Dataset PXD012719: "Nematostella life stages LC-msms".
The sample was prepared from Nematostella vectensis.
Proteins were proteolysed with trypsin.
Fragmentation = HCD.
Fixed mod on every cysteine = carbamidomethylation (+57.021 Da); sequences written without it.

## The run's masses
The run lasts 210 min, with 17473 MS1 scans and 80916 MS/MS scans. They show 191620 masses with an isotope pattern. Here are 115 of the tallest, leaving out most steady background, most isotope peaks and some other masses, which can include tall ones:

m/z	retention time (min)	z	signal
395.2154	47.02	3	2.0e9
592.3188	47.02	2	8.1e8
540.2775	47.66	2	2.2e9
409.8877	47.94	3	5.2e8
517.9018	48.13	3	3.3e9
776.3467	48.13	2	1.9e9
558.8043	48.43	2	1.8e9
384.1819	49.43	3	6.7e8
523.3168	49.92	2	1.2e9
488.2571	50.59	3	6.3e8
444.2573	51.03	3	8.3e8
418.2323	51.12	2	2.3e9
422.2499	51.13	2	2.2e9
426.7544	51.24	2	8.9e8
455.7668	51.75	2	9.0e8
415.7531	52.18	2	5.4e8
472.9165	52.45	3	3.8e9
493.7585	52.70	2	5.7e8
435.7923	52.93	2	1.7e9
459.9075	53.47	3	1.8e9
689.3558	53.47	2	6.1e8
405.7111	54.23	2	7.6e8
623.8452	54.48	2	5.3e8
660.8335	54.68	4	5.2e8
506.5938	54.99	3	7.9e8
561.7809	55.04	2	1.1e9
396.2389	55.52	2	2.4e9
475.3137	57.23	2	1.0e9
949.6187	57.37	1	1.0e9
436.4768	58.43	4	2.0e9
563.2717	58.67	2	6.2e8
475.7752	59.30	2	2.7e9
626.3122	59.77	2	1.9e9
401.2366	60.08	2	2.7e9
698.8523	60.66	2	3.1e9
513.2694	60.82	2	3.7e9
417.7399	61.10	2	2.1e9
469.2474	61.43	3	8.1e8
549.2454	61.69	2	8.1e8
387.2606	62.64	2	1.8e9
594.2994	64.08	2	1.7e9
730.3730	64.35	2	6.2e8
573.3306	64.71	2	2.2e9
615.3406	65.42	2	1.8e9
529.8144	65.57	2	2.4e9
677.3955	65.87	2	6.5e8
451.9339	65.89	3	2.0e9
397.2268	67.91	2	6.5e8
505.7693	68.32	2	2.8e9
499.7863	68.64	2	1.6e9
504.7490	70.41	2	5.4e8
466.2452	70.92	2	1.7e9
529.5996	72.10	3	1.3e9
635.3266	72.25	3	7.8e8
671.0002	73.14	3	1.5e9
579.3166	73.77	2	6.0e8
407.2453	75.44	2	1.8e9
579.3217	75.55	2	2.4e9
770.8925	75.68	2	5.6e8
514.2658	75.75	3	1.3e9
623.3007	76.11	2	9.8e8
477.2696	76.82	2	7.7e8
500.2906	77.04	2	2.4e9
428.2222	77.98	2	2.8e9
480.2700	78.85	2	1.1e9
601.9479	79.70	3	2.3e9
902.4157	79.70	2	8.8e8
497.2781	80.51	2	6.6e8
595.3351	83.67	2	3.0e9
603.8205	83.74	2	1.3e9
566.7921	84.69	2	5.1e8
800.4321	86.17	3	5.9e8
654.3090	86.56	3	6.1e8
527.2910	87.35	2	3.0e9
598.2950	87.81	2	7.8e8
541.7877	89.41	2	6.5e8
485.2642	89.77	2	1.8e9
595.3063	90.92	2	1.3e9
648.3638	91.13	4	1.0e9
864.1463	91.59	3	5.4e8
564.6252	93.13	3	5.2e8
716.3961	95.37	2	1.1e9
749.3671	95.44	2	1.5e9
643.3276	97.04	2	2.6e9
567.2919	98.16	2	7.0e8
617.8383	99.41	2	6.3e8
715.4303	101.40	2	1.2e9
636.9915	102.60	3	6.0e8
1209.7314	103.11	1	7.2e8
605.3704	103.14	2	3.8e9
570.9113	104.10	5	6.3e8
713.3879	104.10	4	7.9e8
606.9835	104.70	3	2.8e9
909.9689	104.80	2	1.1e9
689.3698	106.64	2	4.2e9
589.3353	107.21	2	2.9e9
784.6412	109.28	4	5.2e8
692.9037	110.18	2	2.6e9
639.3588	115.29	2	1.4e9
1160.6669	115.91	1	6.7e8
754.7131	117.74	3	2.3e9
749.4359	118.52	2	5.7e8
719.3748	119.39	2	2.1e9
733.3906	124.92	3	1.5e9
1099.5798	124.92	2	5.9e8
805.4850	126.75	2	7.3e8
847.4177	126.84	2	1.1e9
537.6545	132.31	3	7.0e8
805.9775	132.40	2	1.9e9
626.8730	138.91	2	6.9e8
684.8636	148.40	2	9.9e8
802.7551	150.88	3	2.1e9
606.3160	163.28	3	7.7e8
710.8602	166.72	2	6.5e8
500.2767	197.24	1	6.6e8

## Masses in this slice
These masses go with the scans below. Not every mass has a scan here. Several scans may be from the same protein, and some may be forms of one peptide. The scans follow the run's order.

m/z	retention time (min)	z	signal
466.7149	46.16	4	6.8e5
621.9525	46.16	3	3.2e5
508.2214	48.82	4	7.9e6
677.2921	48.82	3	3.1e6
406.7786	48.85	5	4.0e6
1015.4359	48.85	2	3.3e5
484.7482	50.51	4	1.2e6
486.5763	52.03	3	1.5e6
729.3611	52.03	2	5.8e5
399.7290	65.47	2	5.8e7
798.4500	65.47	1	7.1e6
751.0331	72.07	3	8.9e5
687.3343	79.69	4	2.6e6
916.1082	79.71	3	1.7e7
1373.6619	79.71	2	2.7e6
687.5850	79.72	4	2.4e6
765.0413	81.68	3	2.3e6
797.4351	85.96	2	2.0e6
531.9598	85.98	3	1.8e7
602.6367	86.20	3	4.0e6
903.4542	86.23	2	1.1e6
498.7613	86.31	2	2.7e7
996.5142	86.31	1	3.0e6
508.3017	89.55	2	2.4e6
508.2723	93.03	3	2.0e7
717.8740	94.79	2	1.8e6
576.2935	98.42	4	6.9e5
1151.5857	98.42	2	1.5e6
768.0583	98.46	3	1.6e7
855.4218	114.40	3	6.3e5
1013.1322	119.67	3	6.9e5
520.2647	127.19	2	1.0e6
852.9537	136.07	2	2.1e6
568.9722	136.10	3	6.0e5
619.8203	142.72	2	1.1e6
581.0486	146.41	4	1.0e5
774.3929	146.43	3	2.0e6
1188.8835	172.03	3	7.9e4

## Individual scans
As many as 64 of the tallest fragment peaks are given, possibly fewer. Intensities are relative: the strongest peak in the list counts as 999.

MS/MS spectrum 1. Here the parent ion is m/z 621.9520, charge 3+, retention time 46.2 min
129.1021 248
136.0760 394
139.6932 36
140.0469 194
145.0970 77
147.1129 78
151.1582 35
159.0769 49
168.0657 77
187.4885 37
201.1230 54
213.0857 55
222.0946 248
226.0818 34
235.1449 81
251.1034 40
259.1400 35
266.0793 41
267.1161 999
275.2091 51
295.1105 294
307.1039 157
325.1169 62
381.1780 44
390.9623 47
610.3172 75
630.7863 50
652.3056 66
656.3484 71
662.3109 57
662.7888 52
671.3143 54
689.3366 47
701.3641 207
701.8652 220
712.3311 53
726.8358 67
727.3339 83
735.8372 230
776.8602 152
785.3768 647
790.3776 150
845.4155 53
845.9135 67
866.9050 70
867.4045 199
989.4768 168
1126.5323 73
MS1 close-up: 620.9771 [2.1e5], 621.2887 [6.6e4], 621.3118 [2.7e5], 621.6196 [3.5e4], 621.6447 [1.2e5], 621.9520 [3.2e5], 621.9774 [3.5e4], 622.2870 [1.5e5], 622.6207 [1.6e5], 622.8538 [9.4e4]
Assignment: MYVENTHAQTHNQYK
Est. probability: 99%
From: Poly [ADP-ribose] polymerase (NEMVEDRAFT_v1g161451, A7RQ13)
Peak annotations:
| m/z | ion |
|---|---|
| 129.1021 | y1-H2O |
| 136.0760 | imm(Y) |
| 147.1129 | y1 |
| 267.1161 | a2 |
| 295.1105 | b2 |
| 662.3109 | y11-H2O 2+ |
| 671.3143 | y11 2+ |
| 689.3366 | y5 |
| 726.8358 | y12-H2O 2+ |
| 727.3339 | y12-NH3 2+ |
| 735.8372 | y12 2+ |
| 776.8602 | y13-NH3 2+ |
| 785.3768 | y13 2+ |
| 790.3776 | y6 |
| 866.9050 | y14 2+ |
| 989.4768 | y8 |
| 1126.5323 | y9 |

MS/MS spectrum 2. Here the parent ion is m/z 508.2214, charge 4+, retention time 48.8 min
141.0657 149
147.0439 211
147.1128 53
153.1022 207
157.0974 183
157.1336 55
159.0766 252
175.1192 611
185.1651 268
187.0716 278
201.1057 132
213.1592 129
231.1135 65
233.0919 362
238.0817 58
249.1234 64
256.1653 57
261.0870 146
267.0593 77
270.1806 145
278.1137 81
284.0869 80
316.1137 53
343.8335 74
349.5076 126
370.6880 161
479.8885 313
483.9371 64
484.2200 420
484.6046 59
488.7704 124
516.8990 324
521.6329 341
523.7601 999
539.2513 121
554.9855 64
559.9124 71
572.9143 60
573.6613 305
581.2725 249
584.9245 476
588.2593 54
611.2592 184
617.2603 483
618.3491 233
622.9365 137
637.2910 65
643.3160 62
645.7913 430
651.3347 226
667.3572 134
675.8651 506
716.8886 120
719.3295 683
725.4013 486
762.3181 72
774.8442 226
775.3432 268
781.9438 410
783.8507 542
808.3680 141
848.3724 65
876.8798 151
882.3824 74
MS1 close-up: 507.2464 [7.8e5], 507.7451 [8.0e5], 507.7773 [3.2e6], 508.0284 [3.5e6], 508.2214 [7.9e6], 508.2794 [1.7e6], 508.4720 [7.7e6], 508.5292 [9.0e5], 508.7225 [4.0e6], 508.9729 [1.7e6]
Assignment: YNGEEFEDKRYDGHDR
Est. probability: 99%
From: glutathione transferase (NEMVEDRAFT_v1g184426, A7S183)
Peak annotations:
| m/z | ion |
|---|---|
| 159.0766 | int. GE-CO |
| 175.1192 | y1 |
| 187.0716 | int. GE |
| 261.0870 | b2-NH3 |
| 278.1137 | b2 |
| 316.1137 | int. GEE |
| 349.5076 | y8 3+ |
| 479.8885 | y11 3+ |
| 523.7601 | y8 2+ |
| 581.2725 | y9 2+ |
| 584.9245 | y14 3+ |
| 622.9365 | y15 3+ |
| 645.7913 | y10 2+ |
| 719.3295 | y11 2+ |
| 762.3181 | y6 |
| 774.8442 | y12-H2O 2+ |
| 775.3432 | y12-NH3 2+ |
| 783.8507 | y12 2+ |
| 848.3724 | y13 2+ |
| 876.8798 | y14 2+ |

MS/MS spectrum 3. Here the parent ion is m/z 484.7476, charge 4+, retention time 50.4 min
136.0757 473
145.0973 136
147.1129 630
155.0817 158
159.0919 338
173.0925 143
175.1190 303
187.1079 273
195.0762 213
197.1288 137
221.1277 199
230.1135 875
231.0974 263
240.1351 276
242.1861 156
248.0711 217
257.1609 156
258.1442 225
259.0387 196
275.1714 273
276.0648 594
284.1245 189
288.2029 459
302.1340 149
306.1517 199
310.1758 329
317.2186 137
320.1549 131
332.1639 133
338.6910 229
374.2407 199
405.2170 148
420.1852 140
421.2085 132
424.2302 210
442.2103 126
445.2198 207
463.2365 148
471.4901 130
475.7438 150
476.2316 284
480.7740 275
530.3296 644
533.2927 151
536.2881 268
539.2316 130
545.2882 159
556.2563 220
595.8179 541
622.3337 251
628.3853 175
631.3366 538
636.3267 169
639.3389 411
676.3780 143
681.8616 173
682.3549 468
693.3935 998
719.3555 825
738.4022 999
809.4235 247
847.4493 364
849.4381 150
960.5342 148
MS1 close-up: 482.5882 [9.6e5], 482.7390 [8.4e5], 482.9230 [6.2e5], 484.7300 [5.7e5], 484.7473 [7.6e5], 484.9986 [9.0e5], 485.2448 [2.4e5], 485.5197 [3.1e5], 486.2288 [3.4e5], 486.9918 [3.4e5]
Assignment: EKMNATATELKGESEAVK
Est. probability: 99%
From: Malate dehydrogenase, cytoplasmic (NEMVEDRAFT_v1g185681, A7S4V3)
Peak annotations:
| m/z | ion |
|---|---|
| 147.1129 | y1 |
| 240.1351 | b2-H2O |
| 258.1442 | b2 |
| 284.1245 | int. ATE-H2O |
| 302.1340 | int. ATE |
| 317.2186 | y3 |
| 424.2302 | y8 2+ |
| 445.2198 | int. KMNA |
| 480.7740 | y9 2+ |
| 533.2927 | y5 |
| 536.2881 | y10-H2O 2+ |
| 545.2882 | y10 2+ |
| 556.2563 | b5-H2O |
| 595.8179 | y11 2+ |
| 622.3337 | y12-H2O 2+ |
| 631.3366 | y12 2+ |
| 681.8616 | y13 2+ |
| 719.3555 | y7 |
| 847.4493 | y8 |
| 960.5342 | y9 |

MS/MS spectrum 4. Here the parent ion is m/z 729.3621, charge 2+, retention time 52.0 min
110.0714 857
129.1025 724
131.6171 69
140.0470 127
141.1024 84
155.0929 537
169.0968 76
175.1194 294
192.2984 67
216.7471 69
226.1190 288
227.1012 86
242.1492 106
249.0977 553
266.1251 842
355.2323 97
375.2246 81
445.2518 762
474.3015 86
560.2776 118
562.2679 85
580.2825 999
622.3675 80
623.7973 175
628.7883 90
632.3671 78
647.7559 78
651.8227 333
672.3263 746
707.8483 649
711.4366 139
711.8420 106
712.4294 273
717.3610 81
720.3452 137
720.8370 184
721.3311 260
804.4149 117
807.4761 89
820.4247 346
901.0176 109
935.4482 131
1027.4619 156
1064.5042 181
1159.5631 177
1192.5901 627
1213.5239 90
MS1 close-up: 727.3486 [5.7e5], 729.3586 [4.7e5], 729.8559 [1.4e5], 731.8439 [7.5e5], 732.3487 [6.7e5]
Assignment: HQKEDFLDVGNR
Est. probability: 99%
From: Poly [ADP-ribose] polymerase (NEMVEDRAFT_v1g161451, A7RQ13)
Peak annotations:
| m/z | ion |
|---|---|
| 110.0714 | imm(H) |
| 175.1194 | y1 |
| 249.0977 | b2-NH3 |
| 266.1251 | b2 |
| 445.2518 | y4 |
| 560.2776 | y5 |
| 651.8227 | y11-H2O 2+ |
| 720.3452 | precursor-H2O 2+ |
| 720.8370 | precursor-NH3 2+ |
| 820.4247 | y7 |
| 935.4482 | y8 |
| 1064.5042 | y9 |
| 1192.5901 | y10 |

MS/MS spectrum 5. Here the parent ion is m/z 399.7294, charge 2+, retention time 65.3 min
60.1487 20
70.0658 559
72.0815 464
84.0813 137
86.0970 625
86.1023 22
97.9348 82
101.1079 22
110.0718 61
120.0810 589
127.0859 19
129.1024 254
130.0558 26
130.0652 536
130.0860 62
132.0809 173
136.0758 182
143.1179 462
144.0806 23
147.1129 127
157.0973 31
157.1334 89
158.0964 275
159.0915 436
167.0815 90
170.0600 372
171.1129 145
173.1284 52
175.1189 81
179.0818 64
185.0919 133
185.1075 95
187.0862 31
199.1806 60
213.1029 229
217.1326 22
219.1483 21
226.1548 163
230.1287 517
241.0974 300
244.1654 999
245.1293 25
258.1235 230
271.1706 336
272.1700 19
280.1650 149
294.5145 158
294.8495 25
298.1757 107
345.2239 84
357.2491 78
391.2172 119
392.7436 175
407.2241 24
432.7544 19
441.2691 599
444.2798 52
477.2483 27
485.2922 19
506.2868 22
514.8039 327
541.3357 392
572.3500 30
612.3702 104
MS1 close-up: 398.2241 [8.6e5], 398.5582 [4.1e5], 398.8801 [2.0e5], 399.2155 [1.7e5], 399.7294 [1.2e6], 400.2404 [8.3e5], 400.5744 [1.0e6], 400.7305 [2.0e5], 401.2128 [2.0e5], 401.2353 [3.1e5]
Assignment: WAPSIPK
Est. probability: 99%
From: Malate dehydrogenase, cytoplasmic (NEMVEDRAFT_v1g185681, A7S4V3)
Peak annotations:
| m/z | ion |
|---|---|
| 70.0658 | imm(P) |
| 84.0813 | imm(K-NH3) |
| 86.0970 | imm(L/I) |
| 101.1079 | imm(K) |
| 129.1024 | y1-H2O |
| 130.0860 | y1-NH3 |
| 147.1129 | y1 |
| 157.0973 | int. PS-CO |
| 159.0915 | imm(W) |
| 167.0815 | int. PS-H2O |
| 185.0919 | int. PS |
| 226.1548 | y2-H2O |
| 230.1287 | a2 |
| 244.1654 | y2 |
| 258.1235 | b2 |
| 271.1706 | y5 2+ |
| 298.1757 | y6-NH3 2+ |
| 357.2491 | y3 |
| 391.2172 | precursor-NH3 2+ |
| 444.2798 | y4 |
| 541.3357 | y5 |
| 612.3702 | y6 |

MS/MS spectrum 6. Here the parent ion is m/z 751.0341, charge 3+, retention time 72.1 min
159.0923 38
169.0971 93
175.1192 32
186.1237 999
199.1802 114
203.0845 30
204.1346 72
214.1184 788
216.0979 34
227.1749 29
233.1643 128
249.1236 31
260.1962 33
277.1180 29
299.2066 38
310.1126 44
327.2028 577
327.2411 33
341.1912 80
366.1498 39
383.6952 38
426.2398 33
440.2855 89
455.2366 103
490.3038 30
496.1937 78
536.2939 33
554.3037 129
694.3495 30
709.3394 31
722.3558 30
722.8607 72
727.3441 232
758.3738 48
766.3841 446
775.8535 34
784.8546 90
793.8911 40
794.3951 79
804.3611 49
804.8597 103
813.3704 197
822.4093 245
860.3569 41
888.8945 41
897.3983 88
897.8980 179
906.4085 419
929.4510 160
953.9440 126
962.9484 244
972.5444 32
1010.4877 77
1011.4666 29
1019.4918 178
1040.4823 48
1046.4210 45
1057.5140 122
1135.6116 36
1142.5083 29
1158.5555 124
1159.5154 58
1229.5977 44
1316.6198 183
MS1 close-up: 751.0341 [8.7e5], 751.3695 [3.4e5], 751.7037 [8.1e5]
Assignment: NVIIWGN[Deamidated]HSATQYPDVNHGK
Est. probability: 99%
From: Malate dehydrogenase, cytoplasmic (NEMVEDRAFT_v1g185681, A7S4V3)
Peak annotations:
| m/z | ion |
|---|---|
| 159.0923 | imm(W) |
| 186.1237 | a2 |
| 199.1802 | int. II-CO |
| 204.1346 | y2 |
| 214.1184 | b2 |
| 227.1749 | int. II |
| 299.2066 | a3 |
| 310.1126 | int. GN[Deamidated]H |
| 327.2028 | b3 |
| 341.1912 | y3 |
| 383.6952 | y7 2+ |
| 440.2855 | b4 |
| 455.2366 | y4 |
| 496.1937 | int. WGN[Deamidated]H |
| 554.3037 | y5 |
| 727.3441 | y13 2+ |
| 766.3841 | y7 |
| 775.8535 | y14-H2O 2+ |
| 784.8546 | y14 2+ |
| 804.3611 | y15-H2O 2+ |
| 804.8597 | y15-NH3 2+ |
| 813.3704 | y15 2+ |
| 897.3983 | y16-H2O 2+ |
| 897.8980 | y16-NH3 2+ |
| 906.4085 | y16 2+ |
| 929.4510 | y8 |
| 953.9440 | y17-H2O 2+ |
| 962.9484 | y17 2+ |
| 1010.4877 | y18-H2O 2+ |
| 1019.4918 | y18 2+ |
| 1040.4823 | y9-NH3 |
| 1057.5140 | y9 |
| 1158.5555 | y10 |
| 1229.5977 | y11 |
| 1316.6198 | y12 |

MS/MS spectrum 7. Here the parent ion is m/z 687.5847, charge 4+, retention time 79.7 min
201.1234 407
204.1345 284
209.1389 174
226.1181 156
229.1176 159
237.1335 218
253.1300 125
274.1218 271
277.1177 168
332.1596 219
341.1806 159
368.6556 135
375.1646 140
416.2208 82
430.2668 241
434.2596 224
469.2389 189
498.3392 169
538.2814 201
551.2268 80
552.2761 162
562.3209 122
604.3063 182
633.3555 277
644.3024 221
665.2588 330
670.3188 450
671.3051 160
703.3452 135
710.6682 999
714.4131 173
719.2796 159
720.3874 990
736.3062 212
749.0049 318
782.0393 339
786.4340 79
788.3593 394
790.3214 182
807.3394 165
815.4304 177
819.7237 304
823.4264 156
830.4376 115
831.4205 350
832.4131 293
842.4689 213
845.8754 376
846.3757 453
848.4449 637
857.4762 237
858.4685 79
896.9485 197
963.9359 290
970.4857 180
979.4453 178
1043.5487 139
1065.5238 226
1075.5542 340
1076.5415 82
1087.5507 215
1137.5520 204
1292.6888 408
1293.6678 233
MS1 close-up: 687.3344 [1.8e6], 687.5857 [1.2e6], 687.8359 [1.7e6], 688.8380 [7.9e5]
Assignment: LCYNNAAFEENKPAYIQSAQSSIK at M+1
Est. probability: 99%
From: glutathione transferase (NEMVEDRAFT_v1g184426, A7S183)
Peak annotations:
| m/z | ion |
|---|---|
| 274.1218 | b2 |
| 332.1596 | int. PAY |
| 434.2596 | y4 |
| 469.2389 | int. ENKP |
| 551.2268 | b4 |
| 562.3209 | y5 |
| 633.3555 | y6 |
| 719.2796 | b6-NH3 |
| 720.3874 | y7 |
| 736.3062 | b6 |
| 790.3214 | b7-NH3 |
| 807.3394 | b7 |
| 823.4264 | y15-H2O 2+ |
| 830.4376 | y8-H2O |
| 831.4205 | y8-NH3 |
| 848.4449 | y8 |
| 896.9485 | y16 2+ |
| 970.4857 | y17 2+ |
| 1292.6888 | y12 |

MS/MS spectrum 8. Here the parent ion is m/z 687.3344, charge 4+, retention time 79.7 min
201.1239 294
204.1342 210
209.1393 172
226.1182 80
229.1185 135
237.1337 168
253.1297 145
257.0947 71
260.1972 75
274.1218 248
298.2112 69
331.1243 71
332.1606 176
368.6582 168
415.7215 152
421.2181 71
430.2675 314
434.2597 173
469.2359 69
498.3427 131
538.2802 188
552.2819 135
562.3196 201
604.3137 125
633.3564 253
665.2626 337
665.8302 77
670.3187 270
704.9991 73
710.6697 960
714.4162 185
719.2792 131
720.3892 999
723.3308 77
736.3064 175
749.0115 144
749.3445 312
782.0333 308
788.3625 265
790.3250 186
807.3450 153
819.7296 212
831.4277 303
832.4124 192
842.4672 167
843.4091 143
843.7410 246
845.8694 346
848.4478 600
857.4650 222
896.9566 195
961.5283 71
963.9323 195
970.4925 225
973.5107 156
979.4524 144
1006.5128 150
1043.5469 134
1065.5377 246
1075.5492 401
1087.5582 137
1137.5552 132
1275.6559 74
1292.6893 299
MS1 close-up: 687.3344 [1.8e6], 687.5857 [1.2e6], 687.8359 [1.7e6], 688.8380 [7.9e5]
Assignment: LCYNNAAFEENKPAYIQSAQSSIK
Est. probability: 99%
From: glutathione transferase (NEMVEDRAFT_v1g184426, A7S183)
Peak annotations:
| m/z | ion |
|---|---|
| 260.1972 | y2 |
| 274.1218 | b2 |
| 332.1606 | int. PAY |
| 415.7215 | y8-H2O 2+ |
| 434.2597 | y4 |
| 562.3196 | y5 |
| 633.3564 | y6 |
| 719.2792 | b6-NH3 |
| 720.3892 | y7 |
| 736.3064 | b6 |
| 790.3250 | b7-NH3 |
| 807.3450 | b7 |
| 831.4277 | y8-NH3 |
| 848.4478 | y8 |
| 896.9566 | y16 2+ |
| 961.5283 | y9 |
| 970.4925 | y17 2+ |
| 1275.6559 | y12-NH3 |
| 1292.6893 | y12 |

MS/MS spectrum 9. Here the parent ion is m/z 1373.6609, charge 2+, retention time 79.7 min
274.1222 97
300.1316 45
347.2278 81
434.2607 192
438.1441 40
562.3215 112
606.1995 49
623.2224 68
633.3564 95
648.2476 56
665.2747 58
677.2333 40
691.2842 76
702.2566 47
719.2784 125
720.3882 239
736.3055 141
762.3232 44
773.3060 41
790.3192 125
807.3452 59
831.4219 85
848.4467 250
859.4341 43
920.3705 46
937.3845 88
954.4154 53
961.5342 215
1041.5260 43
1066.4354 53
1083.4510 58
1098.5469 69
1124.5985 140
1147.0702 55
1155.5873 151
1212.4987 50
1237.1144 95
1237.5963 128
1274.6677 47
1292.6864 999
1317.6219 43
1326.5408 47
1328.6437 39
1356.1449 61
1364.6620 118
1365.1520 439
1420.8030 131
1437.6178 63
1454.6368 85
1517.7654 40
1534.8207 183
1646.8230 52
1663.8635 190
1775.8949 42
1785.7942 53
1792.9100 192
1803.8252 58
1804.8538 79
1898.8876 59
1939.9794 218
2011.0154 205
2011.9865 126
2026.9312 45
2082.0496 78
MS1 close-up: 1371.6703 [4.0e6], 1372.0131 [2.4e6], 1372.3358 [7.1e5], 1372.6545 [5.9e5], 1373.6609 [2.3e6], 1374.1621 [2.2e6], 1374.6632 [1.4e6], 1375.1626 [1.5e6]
Same neutral mass as scan 8, in a different charge state and at about the same time. The peaks in common include scan 8's b7, y4, y5, y6, y7, y8, y9 and y12.
Assignment: LCYNNAAFEENKPAYIQSAQSSIK
Est. probability: 99%
From: glutathione transferase (NEMVEDRAFT_v1g184426, A7S183)
Peak annotations:
| m/z | ion |
|---|---|
| 274.1222 | b2 |
| 300.1316 | int. NNA |
| 347.2278 | y3 |
| 434.2607 | y4 |
| 438.1441 | int. CYN |
| 562.3215 | y5 |
| 633.3564 | y6 |
| 648.2476 | b5-NH3 |
| 665.2747 | b5 |
| 719.2784 | b6-NH3 |
| 720.3882 | y7 |
| 736.3055 | b6 |
| 790.3192 | b7-NH3 |
| 807.3452 | b7 |
| 831.4219 | y8-NH3 |
| 848.4467 | y8 |
| 937.3845 | b8-NH3 |
| 954.4154 | b8 |
| 961.5342 | y9 |
| 1041.5260 | y19 2+ |
| 1066.4354 | b9-NH3 |
| 1083.4510 | b9 |
| 1098.5469 | y20 2+ |
| 1124.5985 | y10 |
| 1147.0702 | y21-NH3 2+ |
| 1212.4987 | b10 |
| 1237.1144 | y22 2+ |
| 1274.6677 | y12-H2O |
| 1292.6864 | y12 |
| 1326.5408 | b11 |
| 1364.6620 | precursor-H2O 2+ |
| 1365.1520 | precursor-NH3 2+ |
| 1437.6178 | b12-NH3 |
| 1454.6368 | b12 |
| 1534.8207 | y14 |
| 1646.8230 | y15-NH3 |
| 1663.8635 | y15 |
| 1775.8949 | y16-NH3 |
| 1785.7942 | b15 |
| 1792.9100 | y16 |
| 1898.8876 | b16 |
| 1939.9794 | y17 |
| 2011.0154 | y18 |
| 2026.9312 | b17 |
| 2082.0496 | y19 |

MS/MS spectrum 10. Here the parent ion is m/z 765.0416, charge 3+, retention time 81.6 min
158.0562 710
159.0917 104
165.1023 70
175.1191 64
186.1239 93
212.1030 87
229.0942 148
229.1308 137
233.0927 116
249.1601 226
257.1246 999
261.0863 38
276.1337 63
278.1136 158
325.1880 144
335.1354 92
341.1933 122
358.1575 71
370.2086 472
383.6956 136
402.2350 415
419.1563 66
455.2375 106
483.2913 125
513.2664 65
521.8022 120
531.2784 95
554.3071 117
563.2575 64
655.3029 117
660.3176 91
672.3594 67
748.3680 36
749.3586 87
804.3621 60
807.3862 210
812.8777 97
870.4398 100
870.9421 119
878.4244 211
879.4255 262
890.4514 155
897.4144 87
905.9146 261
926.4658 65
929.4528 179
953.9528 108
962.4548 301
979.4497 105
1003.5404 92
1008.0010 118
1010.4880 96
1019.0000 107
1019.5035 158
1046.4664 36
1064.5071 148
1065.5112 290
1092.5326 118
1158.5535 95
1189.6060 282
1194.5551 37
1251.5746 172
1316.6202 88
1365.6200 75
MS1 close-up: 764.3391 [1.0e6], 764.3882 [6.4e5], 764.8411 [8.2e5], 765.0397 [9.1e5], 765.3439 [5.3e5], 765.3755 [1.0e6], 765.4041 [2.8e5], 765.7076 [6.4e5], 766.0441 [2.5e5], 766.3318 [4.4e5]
Compared with scan 6, the neutral mass is about 42.02 Da heavier. Recurring here: scan 6's y3, y4, y5, y7 2+, y8, y10 and y12.
Assignment: [Carbamyl]-NVIIWGNHSATQYPDVNHGK
Est. probability: 90%
From: Malate dehydrogenase, cytoplasmic (NEMVEDRAFT_v1g185681, A7S4V3)
Peak annotations:
| m/z | ion |
|---|---|
| 158.0562 | b1 |
| 159.0917 | imm(W) |
| 186.1239 | y2-H2O |
| 229.1308 | a2 |
| 257.1246 | b2 |
| 341.1933 | y3 |
| 370.2086 | b3 |
| 383.6956 | y7 2+ |
| 455.2375 | y4 |
| 483.2913 | b4 |
| 554.3071 | y5 |
| 563.2575 | int. PDVNH |
| 748.3680 | y7-H2O |
| 749.3586 | y7-NH3 |
| 804.3621 | y15-NH3 2+ |
| 812.8777 | y15 2+ |
| 905.9146 | y16 2+ |
| 929.4528 | y8 |
| 953.9528 | y17-NH3 2+ |
| 962.4548 | y17 2+ |
| 1010.4880 | y18-NH3 2+ |
| 1019.0000 | y18 2+ |
| 1019.5035 | y18 2+ isotope |
| 1158.5535 | y10 |
| 1316.6202 | y12 |

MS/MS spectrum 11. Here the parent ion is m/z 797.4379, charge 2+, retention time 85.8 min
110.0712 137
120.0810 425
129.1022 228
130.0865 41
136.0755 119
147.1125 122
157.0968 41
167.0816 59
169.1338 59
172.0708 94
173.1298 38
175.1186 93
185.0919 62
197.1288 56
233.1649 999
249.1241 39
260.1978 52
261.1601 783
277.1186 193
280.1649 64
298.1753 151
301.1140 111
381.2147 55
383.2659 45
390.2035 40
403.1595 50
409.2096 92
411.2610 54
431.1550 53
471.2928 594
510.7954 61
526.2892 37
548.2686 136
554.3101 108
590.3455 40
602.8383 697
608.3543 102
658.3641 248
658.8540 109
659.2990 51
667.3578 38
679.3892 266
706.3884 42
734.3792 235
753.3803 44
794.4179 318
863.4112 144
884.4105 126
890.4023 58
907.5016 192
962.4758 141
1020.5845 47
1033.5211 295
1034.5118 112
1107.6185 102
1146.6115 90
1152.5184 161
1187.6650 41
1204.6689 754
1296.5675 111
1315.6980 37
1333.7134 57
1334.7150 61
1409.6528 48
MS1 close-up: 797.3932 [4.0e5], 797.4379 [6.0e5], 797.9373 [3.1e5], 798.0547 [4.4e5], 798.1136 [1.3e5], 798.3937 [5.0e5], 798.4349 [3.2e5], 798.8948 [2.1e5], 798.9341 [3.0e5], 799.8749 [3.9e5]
Assignment: IFEPSLLDAHPNLK
Est. probability: 99%
From: glutathione transferase (NEMVEDRAFT_v1g184426, A7S183)
Peak annotations:
| m/z | ion |
|---|---|
| 110.0712 | imm(H) |
| 120.0810 | imm(F) |
| 129.1022 | y1-H2O |
| 130.0865 | y1-NH3 |
| 147.1125 | y1 |
| 157.0968 | int. PS-CO |
| 167.0816 | int. PS-H2O |
| 185.0919 | int. PS |
| 233.1649 | a2 |
| 249.1241 | int. FE-CO |
| 260.1978 | y2 |
| 261.1601 | b2 |
| 277.1186 | int. FE |
| 280.1649 | int. PSL-H2O |
| 298.1753 | int. PSL |
| 390.2035 | b3 |
| 411.2610 | int. PSLL |
| 471.2928 | y4 |
| 510.7954 | y9 2+ |
| 526.2892 | int. PSLLD |
| 554.3101 | y10 2+ |
| 602.8383 | y11 2+ |
| 608.3543 | y5 |
| 667.3578 | y12 2+ |
| 679.3892 | y6 |
| 794.4179 | y7 |
| 907.5016 | y8 |
| 1020.5845 | y9 |
| 1107.6185 | y10 |
| 1204.6689 | y11 |
| 1315.6980 | y12-H2O |
| 1333.7134 | y12 |
| 1334.7150 | y12 isotope |

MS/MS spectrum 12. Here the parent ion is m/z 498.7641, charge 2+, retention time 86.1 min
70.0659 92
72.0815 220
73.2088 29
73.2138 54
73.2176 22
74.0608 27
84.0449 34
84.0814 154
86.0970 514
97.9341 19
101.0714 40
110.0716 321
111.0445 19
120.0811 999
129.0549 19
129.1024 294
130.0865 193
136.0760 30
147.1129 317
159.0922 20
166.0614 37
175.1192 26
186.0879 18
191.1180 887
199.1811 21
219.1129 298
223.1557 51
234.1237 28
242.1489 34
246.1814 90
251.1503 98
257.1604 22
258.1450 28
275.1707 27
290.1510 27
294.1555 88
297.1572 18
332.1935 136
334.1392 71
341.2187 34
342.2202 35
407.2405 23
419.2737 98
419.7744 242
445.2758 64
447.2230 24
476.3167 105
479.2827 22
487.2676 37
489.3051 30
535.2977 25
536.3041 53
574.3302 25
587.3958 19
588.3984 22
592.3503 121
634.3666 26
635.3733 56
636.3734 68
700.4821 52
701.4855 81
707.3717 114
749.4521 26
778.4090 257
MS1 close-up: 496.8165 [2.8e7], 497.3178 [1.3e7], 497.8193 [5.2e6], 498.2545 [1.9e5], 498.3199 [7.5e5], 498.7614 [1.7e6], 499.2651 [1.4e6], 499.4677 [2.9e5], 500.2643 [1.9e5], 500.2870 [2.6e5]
Assignment: AFADFLGQK
Est. probability: 90%
From: glutathione transferase (NEMVEDRAFT_v1g184426, A7S183)
Peak annotations:
| m/z | ion |
|---|---|
| 84.0449 | imm(Q-NH3) |
| 84.0814 | imm(K-NH3) |
| 86.0970 | imm(L/I) |
| 101.0714 | imm(Q) |
| 120.0811 | imm(F) |
| 129.1024 | y1-H2O |
| 130.0865 | y1-NH3 |
| 147.1129 | y1 |
| 186.0879 | int. GQ |
| 191.1180 | a2 |
| 219.1129 | b2 |
| 257.1604 | y2-H2O |
| 258.1450 | y2-NH3 |
| 275.1707 | y2 |
| 290.1510 | b3 |
| 332.1935 | y3 |
| 334.1392 | int. FAD |
| 445.2758 | y4 |
| 447.2230 | int. ADFL |
| 592.3503 | y5 |
| 707.3717 | y6 |
| 778.4090 | y7 |

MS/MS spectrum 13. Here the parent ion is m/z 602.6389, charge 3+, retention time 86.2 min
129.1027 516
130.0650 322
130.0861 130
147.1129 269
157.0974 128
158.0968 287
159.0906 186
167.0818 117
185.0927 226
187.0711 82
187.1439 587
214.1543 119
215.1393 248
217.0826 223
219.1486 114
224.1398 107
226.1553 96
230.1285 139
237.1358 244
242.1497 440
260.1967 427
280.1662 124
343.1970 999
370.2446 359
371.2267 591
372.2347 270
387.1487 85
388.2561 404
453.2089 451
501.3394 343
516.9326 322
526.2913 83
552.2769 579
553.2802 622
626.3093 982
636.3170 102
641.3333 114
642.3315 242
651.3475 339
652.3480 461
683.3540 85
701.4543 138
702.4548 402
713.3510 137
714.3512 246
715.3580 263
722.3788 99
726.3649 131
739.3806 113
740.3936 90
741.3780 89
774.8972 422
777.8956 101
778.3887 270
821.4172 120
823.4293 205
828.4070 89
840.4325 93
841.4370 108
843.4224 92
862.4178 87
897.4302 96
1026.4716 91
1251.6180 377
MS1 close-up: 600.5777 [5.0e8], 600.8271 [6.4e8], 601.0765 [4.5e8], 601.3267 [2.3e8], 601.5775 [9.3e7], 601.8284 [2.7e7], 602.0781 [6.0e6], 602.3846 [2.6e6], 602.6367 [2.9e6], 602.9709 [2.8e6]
Assignment: WAPSIPKENFSCLTR
Est. probability: 99%
From: Malate dehydrogenase, cytoplasmic (NEMVEDRAFT_v1g185681, A7S4V3)
Peak annotations:
| m/z | ion |
|---|---|
| 159.0906 | imm(W) |
| 230.1285 | a2 |
| 516.9326 | y13 3+ |
| 626.3093 | y10 2+ |
| 636.3170 | y5 |
| 652.3480 | b6 |
| 726.3649 | y12 2+ |
| 774.8972 | y13 2+ |
| 897.4302 | y7 |
| 1026.4716 | y8 |
| 1251.6180 | y10 |

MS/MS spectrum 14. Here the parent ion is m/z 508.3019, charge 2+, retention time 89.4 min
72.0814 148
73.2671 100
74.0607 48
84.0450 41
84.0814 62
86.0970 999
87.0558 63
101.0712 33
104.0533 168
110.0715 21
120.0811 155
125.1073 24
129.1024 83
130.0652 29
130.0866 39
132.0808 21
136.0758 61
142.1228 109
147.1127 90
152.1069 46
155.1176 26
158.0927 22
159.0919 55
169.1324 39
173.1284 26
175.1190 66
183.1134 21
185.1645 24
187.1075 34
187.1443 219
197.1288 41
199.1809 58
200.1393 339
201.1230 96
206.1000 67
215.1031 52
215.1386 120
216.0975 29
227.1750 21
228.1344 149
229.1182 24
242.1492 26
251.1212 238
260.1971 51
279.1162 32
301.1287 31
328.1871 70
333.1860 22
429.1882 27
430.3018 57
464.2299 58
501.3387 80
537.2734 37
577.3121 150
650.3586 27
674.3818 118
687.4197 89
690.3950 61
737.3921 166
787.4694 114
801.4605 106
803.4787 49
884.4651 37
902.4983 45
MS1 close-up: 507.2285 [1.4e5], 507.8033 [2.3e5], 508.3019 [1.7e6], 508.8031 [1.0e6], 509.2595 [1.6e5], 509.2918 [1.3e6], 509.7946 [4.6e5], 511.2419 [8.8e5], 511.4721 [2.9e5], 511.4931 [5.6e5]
Assignment: LTNWAGILK
Est. probability: 99%
From: Poly [ADP-ribose] polymerase (NEMVEDRAFT_v1g161451, A7RQ13)
Peak annotations:
| m/z | ion |
|---|---|
| 74.0607 | imm(T) |
| 84.0814 | imm(K-NH3) |
| 86.0970 | imm(L/I) |
| 87.0558 | imm(N) |
| 129.1024 | y1-H2O |
| 130.0866 | y1-NH3 |
| 147.1127 | y1 |
| 159.0919 | imm(W) |
| 187.1443 | a2 |
| 197.1288 | b2-H2O |
| 215.1386 | b2 |
| 242.1492 | int. AGI |
| 260.1971 | y2 |
| 429.1882 | int. NWAG |
| 430.3018 | y4 |
| 501.3387 | y5 |
| 687.4197 | y6 |
| 801.4605 | y7 |
Probably co-isolated: VDLIIMGTR (2+), giving y1 175.1190, b2 215.1031, b3 328.1871, y3 333.1860, y4 464.2299, y5 577.3121, y6 690.3950, y7 803.4787

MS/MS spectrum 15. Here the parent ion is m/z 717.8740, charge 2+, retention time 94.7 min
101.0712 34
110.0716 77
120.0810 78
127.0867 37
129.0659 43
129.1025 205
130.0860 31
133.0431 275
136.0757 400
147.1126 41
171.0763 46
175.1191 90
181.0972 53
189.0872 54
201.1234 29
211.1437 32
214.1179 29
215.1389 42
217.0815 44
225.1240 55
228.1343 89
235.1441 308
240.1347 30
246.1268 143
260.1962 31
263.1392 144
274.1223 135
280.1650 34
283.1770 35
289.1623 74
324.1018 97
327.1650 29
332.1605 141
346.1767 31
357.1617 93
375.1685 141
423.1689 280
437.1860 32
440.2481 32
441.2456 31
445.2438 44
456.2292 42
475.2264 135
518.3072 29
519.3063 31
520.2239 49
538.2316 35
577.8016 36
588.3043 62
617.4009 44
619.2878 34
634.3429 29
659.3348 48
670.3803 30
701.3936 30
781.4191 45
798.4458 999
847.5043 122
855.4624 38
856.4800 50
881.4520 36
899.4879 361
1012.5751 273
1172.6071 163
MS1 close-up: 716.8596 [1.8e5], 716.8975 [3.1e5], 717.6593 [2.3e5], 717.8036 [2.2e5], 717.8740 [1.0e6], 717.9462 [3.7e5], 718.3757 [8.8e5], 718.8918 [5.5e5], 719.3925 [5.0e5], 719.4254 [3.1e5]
Assignment: VYCLTPLLGENR
Est. probability: 99%
From: Arrestin C-terminal-like domain-containing protein (NEMVEDRAFT_v1g97737, A7RYJ9)
Peak annotations:
| m/z | ion |
|---|---|
| 133.0431 | imm(C(cam)) |
| 136.0757 | imm(Y) |
| 175.1191 | y1 |
| 211.1437 | int. PL |
| 215.1389 | int. LT |
| 235.1441 | a2 |
| 246.1268 | int. CL-CO |
| 263.1392 | b2 |
| 274.1223 | int. CL |
| 289.1623 | y2 |
| 324.1018 | int. YC |
| 357.1617 | int. CLT-H2O |
| 375.1685 | int. CLT |
| 423.1689 | b3 |
| 437.1860 | int. YCL |
| 441.2456 | y8-H2O 2+ |
| 475.2264 | y4 |
| 538.2316 | int. YCLT |
| 577.8016 | y10-H2O 2+ |
| 588.3043 | y5 |
| 619.2878 | b5-H2O |
| 659.3348 | y11-H2O 2+ |
| 701.3936 | y6 |
| 781.4191 | y7-NH3 |
| 798.4458 | y7 |
| 899.4879 | y8 |
| 1012.5751 | y9 |
| 1172.6071 | y10 |

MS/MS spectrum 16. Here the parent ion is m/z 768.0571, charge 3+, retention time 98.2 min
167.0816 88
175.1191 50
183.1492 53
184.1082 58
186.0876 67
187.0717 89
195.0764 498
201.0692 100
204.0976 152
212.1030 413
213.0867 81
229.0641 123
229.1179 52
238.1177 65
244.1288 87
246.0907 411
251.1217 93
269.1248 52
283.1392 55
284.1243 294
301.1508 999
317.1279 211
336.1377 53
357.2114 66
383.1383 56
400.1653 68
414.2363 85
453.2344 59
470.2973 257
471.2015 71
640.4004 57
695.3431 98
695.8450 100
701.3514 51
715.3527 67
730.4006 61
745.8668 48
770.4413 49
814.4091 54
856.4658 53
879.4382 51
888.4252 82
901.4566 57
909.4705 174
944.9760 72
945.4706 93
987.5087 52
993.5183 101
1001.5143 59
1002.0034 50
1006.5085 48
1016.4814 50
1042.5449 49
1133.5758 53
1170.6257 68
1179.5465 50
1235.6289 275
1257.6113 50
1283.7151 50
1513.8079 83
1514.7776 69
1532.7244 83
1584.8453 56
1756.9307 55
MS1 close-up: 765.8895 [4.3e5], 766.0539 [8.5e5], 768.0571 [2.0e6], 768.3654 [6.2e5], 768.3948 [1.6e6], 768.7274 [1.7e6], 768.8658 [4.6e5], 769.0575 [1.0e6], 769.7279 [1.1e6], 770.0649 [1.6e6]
Assignment: MNATATELKGESEAVKDLLPNA
Est. probability: 90%
From: Malate dehydrogenase, cytoplasmic (NEMVEDRAFT_v1g185681, A7S4V3)
Peak annotations:
| m/z | ion |
|---|---|
| 184.1082 | int. PN-CO |
| 186.0876 | y2-H2O |
| 187.0717 | y2-NH3 |
| 204.0976 | y2 |
| 212.1030 | int. PN |
| 229.0641 | b2-NH3 |
| 229.1179 | int. DL |
| 244.1288 | int. KD |
| 246.0907 | b2 |
| 283.1392 | y3-H2O |
| 284.1243 | y3-NH3 |
| 301.1508 | y3 |
| 317.1279 | b3 |
| 357.2114 | int. KDL |
| 400.1653 | b4-H2O |
| 414.2363 | y4 |
| 470.2973 | int. KDLL |
| 471.2015 | b5-H2O |
| 770.4413 | y7 |
| 888.4252 | b17 2+ |
| 944.9760 | b18 2+ |
| 945.4706 | b18 2+ isotope |
| 993.5183 | y19 2+ |
| 1001.5143 | b19 2+ |
| 1532.7244 | b15 |

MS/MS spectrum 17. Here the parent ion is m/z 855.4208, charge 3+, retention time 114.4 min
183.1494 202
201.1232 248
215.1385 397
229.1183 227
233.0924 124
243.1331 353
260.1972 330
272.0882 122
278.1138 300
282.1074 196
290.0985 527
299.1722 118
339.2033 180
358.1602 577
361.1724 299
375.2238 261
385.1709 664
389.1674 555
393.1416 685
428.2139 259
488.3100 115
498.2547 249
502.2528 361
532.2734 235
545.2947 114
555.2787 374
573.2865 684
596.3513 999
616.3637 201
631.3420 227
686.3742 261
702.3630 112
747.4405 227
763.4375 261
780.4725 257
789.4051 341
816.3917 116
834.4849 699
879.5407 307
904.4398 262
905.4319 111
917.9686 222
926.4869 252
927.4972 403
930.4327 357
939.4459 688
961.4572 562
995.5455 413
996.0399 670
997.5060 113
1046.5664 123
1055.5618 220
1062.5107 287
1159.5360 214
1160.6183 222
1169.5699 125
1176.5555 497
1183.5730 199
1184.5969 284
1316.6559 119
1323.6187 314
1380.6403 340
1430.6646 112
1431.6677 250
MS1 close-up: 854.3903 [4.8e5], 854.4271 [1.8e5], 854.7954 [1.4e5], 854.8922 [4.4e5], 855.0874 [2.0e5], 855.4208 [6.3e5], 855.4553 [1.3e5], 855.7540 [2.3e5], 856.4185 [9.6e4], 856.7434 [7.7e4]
Assignment: SSDVIALPTADLGFNTGDSAVNEAAK at M+1
Est. probability: 99%
From: RNA transcription, translation and transport factor protein (NEMVEDRAFT_v1g99348, A7RZT2)
Peak annotations:
| m/z | ion |
|---|---|
| 201.1232 | y2-NH3 |
| 272.0882 | b3-H2O |
| 290.0985 | b3 |
| 361.1724 | a4 |
| 385.1709 | int. PTAD |
| 389.1674 | b4 |
| 498.2547 | int. PTADL |
| 502.2528 | b5 |
| 532.2734 | y5 |
| 545.2947 | a6 |
| 555.2787 | b6-H2O |
| 573.2865 | b6 |
| 631.3420 | y6 |
| 686.3742 | b7 |
| 789.4051 | y8 |
| 904.4398 | y9 |
| 939.4459 | y19 2+ |
| 961.4572 | y10 |
| 1062.5107 | y11 |
| 1159.5360 | y12-NH3 |
| 1176.5555 | y12 |
| 1323.6187 | y13 |
| 1380.6403 | y14 |

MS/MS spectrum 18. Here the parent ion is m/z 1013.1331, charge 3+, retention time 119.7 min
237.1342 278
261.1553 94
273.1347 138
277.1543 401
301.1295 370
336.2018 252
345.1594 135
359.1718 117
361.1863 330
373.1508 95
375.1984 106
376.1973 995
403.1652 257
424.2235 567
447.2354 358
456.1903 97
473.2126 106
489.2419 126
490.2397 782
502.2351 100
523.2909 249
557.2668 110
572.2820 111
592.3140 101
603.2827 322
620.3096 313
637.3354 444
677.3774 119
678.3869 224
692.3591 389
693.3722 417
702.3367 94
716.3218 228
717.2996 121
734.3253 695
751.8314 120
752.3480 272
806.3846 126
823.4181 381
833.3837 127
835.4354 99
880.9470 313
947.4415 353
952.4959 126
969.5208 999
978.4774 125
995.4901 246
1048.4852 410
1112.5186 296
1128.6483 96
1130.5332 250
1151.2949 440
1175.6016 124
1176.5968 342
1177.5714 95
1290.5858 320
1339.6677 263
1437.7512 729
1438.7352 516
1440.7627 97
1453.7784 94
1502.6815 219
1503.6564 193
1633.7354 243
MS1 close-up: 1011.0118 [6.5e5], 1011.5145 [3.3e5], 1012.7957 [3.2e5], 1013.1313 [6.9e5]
Assignment: VHVFCEGSTIWDAMLNQTNVMNNNNK at M+1
Est. probability: 99%
From: Poly [ADP-ribose] polymerase (NEMVEDRAFT_v1g161451, A7RQ13)
Peak annotations:
| m/z | ion |
|---|---|
| 237.1342 | b2 |
| 261.1553 | y2 |
| 336.2018 | b3 |
| 345.1594 | int. NVM |
| 359.1718 | int. MLN |
| 373.1508 | int. WDA |
| 375.1984 | y3 |
| 489.2419 | y4 |
| 603.2827 | y5 |
| 702.3367 | y12 2+ |
| 716.3218 | b12 2+ |
| 717.2996 | y6-NH3 |
| 734.3253 | y6 |
| 751.8314 | b13 2+ |
| 833.3837 | y7 |
| 947.4415 | y8 |
| 1048.4852 | y9 |
| 1112.5186 | b10-H2O |
| 1130.5332 | b10 |
| 1290.5858 | y11 |
| 1502.6815 | b13 |
| 1633.7354 | b14 |

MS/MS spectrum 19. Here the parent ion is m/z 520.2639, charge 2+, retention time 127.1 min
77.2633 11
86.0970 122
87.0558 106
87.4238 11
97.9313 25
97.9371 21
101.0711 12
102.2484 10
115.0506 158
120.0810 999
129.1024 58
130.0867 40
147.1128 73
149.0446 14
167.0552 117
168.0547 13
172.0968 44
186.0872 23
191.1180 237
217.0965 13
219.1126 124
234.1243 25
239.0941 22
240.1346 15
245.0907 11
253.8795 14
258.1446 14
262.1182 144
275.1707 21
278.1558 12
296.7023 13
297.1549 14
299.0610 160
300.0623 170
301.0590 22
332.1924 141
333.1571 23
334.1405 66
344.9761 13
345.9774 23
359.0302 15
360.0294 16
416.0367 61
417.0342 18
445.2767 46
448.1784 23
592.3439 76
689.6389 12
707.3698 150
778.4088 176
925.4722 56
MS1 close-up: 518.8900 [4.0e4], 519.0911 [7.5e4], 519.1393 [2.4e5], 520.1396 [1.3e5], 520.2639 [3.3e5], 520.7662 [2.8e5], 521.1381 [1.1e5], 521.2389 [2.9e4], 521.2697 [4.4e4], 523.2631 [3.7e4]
Relative to scan 12, this peptide measures about 43.00 Da heavier. Shared peaks include scan 12's y1, y2, y3, y4, y5, y6 and y7. Moved by the same mass: scan 12's b2 to 262.1182, b3 to 333.1571.
Assignment: [Carbamyl]-AFADFLGQK
Est. probability: 85%
Runners-up: anything else, probability 15%
From: glutathione transferase (NEMVEDRAFT_v1g184426, A7S183)
Peak annotations:
| m/z | ion |
|---|---|
| 86.0970 | imm(L/I) |
| 87.0558 | a1 |
| 101.0711 | imm(Q) |
| 115.0506 | b1 |
| 120.0810 | imm(F) |
| 129.1024 | y1-H2O |
| 130.0867 | y1-NH3 |
| 147.1128 | y1 |
| 186.0872 | int. GQ |
| 191.1180 | int. FA-CO |
| 219.1126 | int. FA |
| 234.1243 | a2 |
| 258.1446 | y2-NH3 |
| 262.1182 | b2 |
| 275.1707 | y2 |
| 332.1924 | y3 |
| 333.1571 | b3 |
| 334.1405 | int. FAD |
| 445.2767 | y4 |
| 448.1784 | b4 |
| 592.3439 | y5 |
| 707.3698 | y6 |
| 778.4088 | y7 |
| 925.4722 | y8 |

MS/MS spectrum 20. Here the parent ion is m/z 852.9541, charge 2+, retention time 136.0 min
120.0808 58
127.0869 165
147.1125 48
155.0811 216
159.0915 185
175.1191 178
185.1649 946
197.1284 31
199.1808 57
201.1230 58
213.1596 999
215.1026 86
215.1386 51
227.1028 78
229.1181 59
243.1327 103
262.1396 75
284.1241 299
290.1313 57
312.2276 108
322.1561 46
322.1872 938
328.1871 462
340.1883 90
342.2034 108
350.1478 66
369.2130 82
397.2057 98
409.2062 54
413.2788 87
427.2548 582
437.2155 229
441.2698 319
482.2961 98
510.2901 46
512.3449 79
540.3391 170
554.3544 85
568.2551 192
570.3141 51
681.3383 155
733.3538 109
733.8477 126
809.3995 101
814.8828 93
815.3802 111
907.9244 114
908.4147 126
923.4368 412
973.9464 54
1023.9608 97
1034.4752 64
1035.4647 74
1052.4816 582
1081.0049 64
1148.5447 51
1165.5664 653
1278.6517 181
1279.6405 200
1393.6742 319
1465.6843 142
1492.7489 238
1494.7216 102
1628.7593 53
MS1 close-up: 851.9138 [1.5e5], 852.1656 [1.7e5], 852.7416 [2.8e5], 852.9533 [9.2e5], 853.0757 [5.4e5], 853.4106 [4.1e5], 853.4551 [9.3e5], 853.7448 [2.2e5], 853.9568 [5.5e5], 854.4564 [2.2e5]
Assignment: VIVDILENQLMDFR
Est. probability: 99%
From: glutathione transferase (NEMVEDRAFT_v1g184426, A7S183)
Peak annotations:
| m/z | ion |
|---|---|
| 120.0808 | imm(F) |
| 175.1191 | y1 |
| 185.1649 | a2 |
| 201.1230 | int. DI-CO |
| 213.1596 | b2 |
| 215.1026 | int. VD |
| 215.1386 | int. LE-CO |
| 229.1181 | int. DI |
| 243.1327 | int. LE |
| 312.2276 | b3 |
| 322.1872 | y2 |
| 328.1871 | int. IVD |
| 342.2034 | int. DIL |
| 427.2548 | b4 |
| 437.2155 | y3 |
| 441.2698 | int. IVDI |
| 512.3449 | a5 |
| 540.3391 | b5 |
| 568.2551 | y4 |
| 681.3383 | y5 |
| 809.3995 | y6 |
| 923.4368 | y7 |
| 1034.4752 | y8-H2O |
| 1035.4647 | y8-NH3 |
| 1052.4816 | y8 |
| 1148.5447 | y9-NH3 |
| 1165.5664 | y9 |
| 1278.6517 | y10 |
| 1393.6742 | y11 |
| 1492.7489 | y12 |

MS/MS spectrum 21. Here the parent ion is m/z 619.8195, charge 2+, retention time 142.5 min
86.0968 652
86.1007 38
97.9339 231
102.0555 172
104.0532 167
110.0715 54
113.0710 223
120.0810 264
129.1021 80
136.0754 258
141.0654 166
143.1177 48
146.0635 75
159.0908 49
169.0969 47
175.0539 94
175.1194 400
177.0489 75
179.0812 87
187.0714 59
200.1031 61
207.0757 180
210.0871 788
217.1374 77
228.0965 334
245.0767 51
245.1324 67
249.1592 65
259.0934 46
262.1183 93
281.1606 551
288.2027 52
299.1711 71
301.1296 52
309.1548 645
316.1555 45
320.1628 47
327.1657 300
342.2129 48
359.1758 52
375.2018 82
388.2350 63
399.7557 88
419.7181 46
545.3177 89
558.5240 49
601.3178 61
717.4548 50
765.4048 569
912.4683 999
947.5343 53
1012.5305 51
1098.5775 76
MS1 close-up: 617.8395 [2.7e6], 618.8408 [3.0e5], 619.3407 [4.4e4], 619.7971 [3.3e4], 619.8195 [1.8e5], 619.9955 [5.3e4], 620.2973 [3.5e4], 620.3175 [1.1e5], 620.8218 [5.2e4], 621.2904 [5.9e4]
Assignment: [Carbamyl]-PSVFGYWAIR
Est. probability: 85%
Runners-up: anything else, probability 15%
From: glutathione transferase (NEMVEDRAFT_v1g184426, A7S183)
Peak annotations:
| m/z | ion |
|---|---|
| 86.0968 | imm(L/I) |
| 113.0710 | a1 |
| 120.0810 | imm(F) |
| 136.0754 | imm(Y) |
| 141.0654 | b1 |
| 159.0908 | imm(W) |
| 175.1194 | y1 |
| 200.1031 | a2 |
| 210.0871 | b2-H2O |
| 228.0965 | b2 |
| 288.2027 | y2 |
| 299.1711 | a3 |
| 309.1548 | b3-H2O |
| 327.1657 | b3 |
| 342.2129 | y3-NH3 |
| 545.3177 | y4 |
| 765.4048 | y6 |
| 912.4683 | y7 |
| 1098.5775 | y9 |

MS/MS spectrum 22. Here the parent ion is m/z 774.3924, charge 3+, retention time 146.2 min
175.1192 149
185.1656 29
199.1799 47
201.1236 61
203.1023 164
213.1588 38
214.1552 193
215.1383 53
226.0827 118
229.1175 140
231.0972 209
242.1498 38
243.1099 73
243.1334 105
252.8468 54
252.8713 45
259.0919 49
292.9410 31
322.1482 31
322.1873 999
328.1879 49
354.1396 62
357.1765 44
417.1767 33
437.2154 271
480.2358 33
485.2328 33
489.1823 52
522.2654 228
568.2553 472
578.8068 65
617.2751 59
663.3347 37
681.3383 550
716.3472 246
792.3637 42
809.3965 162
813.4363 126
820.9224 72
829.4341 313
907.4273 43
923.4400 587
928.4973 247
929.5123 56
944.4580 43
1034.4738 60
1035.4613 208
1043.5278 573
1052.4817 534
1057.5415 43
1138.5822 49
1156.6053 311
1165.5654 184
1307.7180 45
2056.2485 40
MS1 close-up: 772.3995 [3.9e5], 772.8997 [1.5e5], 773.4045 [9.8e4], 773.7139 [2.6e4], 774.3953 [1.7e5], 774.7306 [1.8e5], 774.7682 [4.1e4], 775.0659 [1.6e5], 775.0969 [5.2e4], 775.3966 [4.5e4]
Against scan 20, the neutral mass is about 616.26 Da heavier. Recurring here: that scan's y2, y3, y4, y5, y6, y7, y8 and y9. Shifted by that mass: that scan's b2 to 829.4341 (b7 here), b3 to 928.4973 (b8 here), b4 to 1043.5278 (b9 here), b5 to 1156.6053 (b10 here).
Assignment: TEEEKVIVDILENQLMDFR
Est. probability: 99%
From: glutathione transferase (NEMVEDRAFT_v1g184426, A7S183)
Peak annotations:
| m/z | ion |
|---|---|
| 175.1192 | y1 |
| 185.1656 | int. VI-CO |
| 201.1236 | int. DI-CO |
| 203.1023 | a2 |
| 213.1588 | int. VI |
| 214.1552 | int. QL-CO |
| 215.1383 | int. LE-CO |
| 229.1175 | int. DI |
| 231.0972 | b2 |
| 242.1498 | int. QL |
| 243.1099 | int. NQ |
| 243.1334 | int. LE |
| 259.0919 | int. EE |
| 322.1873 | y2 |
| 328.1879 | int. IVD |
| 357.1765 | int. LEN |
| 437.2154 | y3 |
| 485.2328 | int. LENQ |
| 489.1823 | b4 |
| 522.2654 | b9 2+ |
| 568.2553 | y4 |
| 578.8068 | b10 2+ |
| 617.2751 | b5 |
| 681.3383 | y5 |
| 716.3472 | b6 |
| 792.3637 | y6-NH3 |
| 809.3965 | y6 |
| 820.9224 | b14 2+ |
| 829.4341 | b7 |
| 923.4400 | y7 |
| 928.4973 | b8 |
| 1034.4738 | y8-H2O |
| 1035.4613 | y8-NH3 |
| 1043.5278 | b9 |
| 1052.4817 | y8 |
| 1156.6053 | b10 |
| 1165.5654 | y9 |

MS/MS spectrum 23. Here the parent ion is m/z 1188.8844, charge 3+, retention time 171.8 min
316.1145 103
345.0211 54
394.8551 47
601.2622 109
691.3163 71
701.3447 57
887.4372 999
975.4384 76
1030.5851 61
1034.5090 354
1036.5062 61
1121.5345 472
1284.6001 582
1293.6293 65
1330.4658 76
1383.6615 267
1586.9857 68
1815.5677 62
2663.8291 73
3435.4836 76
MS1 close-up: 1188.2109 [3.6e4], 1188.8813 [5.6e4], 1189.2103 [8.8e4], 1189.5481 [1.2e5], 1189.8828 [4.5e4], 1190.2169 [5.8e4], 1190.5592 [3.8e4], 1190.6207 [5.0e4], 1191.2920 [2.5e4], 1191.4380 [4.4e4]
Assignment: EGEWVSMGVVSDGSYGIEEGLVYSFPVQICDR
Est. probability: 90%
From: Malate dehydrogenase, cytoplasmic (NEMVEDRAFT_v1g185681, A7S4V3)
Peak annotations:
| m/z | ion |
|---|---|
| 316.1145 | b3 |
| 601.2622 | b5 |
| 691.3163 | y5 |
| 887.4372 | y7 |
| 975.4384 | b9 |
| 1034.5090 | y8 |
| 1121.5345 | y9 |
| 1284.6001 | y10 |
| 1383.6615 | y11 |

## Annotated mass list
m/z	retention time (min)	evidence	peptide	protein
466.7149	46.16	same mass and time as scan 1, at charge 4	MYVENTHAQTHNQYK	Poly [ADP-ribose] polymerase (A7RQ13)
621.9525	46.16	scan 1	MYVENTHAQTHNQYK	Poly [ADP-ribose] polymerase (A7RQ13)
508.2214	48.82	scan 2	YNGEEFEDKRYDGHDR	glutathione transferase (A7S183)
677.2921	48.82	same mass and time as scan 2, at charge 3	YNGEEFEDKRYDGHDR	glutathione transferase (A7S183)
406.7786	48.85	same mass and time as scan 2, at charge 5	YNGEEFEDKRYDGHDR	glutathione transferase (A7S183)
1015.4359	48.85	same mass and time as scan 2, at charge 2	YNGEEFEDKRYDGHDR	glutathione transferase (A7S183)
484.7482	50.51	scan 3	EKMNATATELKGESEAVK	Malate dehydrogenase, cytoplasmic (A7S4V3)
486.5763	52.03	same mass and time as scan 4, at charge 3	HQKEDFLDVGNR	Poly [ADP-ribose] polymerase (A7RQ13)
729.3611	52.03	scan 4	HQKEDFLDVGNR	Poly [ADP-ribose] polymerase (A7RQ13)
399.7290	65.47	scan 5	WAPSIPK	Malate dehydrogenase, cytoplasmic (A7S4V3)
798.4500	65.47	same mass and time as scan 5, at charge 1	WAPSIPK	Malate dehydrogenase, cytoplasmic (A7S4V3)
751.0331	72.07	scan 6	NVIIWGN[Deamidated]HSATQYPDVNHGK	Malate dehydrogenase, cytoplasmic (A7S4V3)
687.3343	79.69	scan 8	LCYNNAAFEENKPAYIQSAQSSIK	glutathione transferase (A7S183)
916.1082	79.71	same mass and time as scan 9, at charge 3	LCYNNAAFEENKPAYIQSAQSSIK	glutathione transferase (A7S183)
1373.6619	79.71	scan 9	LCYNNAAFEENKPAYIQSAQSSIK	glutathione transferase (A7S183)
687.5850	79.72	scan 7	LCYNNAAFEENKPAYIQSAQSSIK at M+1	glutathione transferase (A7S183)
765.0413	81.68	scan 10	[Carbamyl]-NVIIWGNHSATQYPDVNHGK	Malate dehydrogenase, cytoplasmic (A7S4V3)
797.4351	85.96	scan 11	IFEPSLLDAHPNLK	glutathione transferase (A7S183)
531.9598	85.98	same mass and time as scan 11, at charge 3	IFEPSLLDAHPNLK	glutathione transferase (A7S183)
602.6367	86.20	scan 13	WAPSIPKENFSCLTR	Malate dehydrogenase, cytoplasmic (A7S4V3)
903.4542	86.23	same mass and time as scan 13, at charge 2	WAPSIPKENFSCLTR	Malate dehydrogenase, cytoplasmic (A7S4V3)
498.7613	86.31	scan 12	AFADFLGQK	glutathione transferase (A7S183)
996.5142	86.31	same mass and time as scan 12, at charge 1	AFADFLGQK	glutathione transferase (A7S183)
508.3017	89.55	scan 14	LTNWAGILK	Poly [ADP-ribose] polymerase (A7RQ13)
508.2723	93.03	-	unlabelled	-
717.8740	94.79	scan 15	VYCLTPLLGENR	Arrestin C-terminal-like domain-containing protein (A7RYJ9)
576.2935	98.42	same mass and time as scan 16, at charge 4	MNATATELKGESEAVKDLLPNA	Malate dehydrogenase, cytoplasmic (A7S4V3)
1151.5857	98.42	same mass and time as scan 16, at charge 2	MNATATELKGESEAVKDLLPNA	Malate dehydrogenase, cytoplasmic (A7S4V3)
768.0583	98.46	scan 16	MNATATELKGESEAVKDLLPNA	Malate dehydrogenase, cytoplasmic (A7S4V3)
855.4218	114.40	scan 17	SSDVIALPTADLGFNTGDSAVNEAAK at M+1	RNA transcription, translation and transport factor protein (A7RZT2)
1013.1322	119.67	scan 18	VHVFCEGSTIWDAMLNQTNVMNNNNK at M+1	Poly [ADP-ribose] polymerase (A7RQ13)
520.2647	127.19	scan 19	[Carbamyl]-AFADFLGQK	glutathione transferase (A7S183)
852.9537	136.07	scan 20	VIVDILENQLMDFR	glutathione transferase (A7S183)
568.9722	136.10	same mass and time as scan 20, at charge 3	VIVDILENQLMDFR	glutathione transferase (A7S183)
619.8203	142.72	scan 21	[Carbamyl]-PSVFGYWAIR	glutathione transferase (A7S183)
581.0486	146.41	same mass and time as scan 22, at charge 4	TEEEKVIVDILENQLMDFR	glutathione transferase (A7S183)
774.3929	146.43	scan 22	TEEEKVIVDILENQLMDFR	glutathione transferase (A7S183)
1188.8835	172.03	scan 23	EGEWVSMGVVSDGSYGIEEGLVYSFPVQICDR	Malate dehydrogenase, cytoplasmic (A7S4V3)

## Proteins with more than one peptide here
- Scans 1, 4, 14 and 18: 4 peptides of Poly [ADP-ribose] polymerase (NEMVEDRAFT_v1g161451, A7RQ13). These scans cover residues 22-47, 298-312, 323-334 and 343-351 of its 492 residues.
- Scans 2, 7, 8, 9, 11, 12, 19, 20, 21 and 22: 7 peptides of glutathione transferase (NEMVEDRAFT_v1g184426, A7S183). These scans cover residues 2-11, 23-38, 88-106, 112-144 and 168-181 of its 215 residues.
- Scans 3, 5, 6, 10, 13, 16 and 23: 6 peptides of Malate dehydrogenase, cytoplasmic (NEMVEDRAFT_v1g185681, A7S4V3). These scans cover residues 143-157, 180-199, 263-294 and 310-333 of its 333 residues.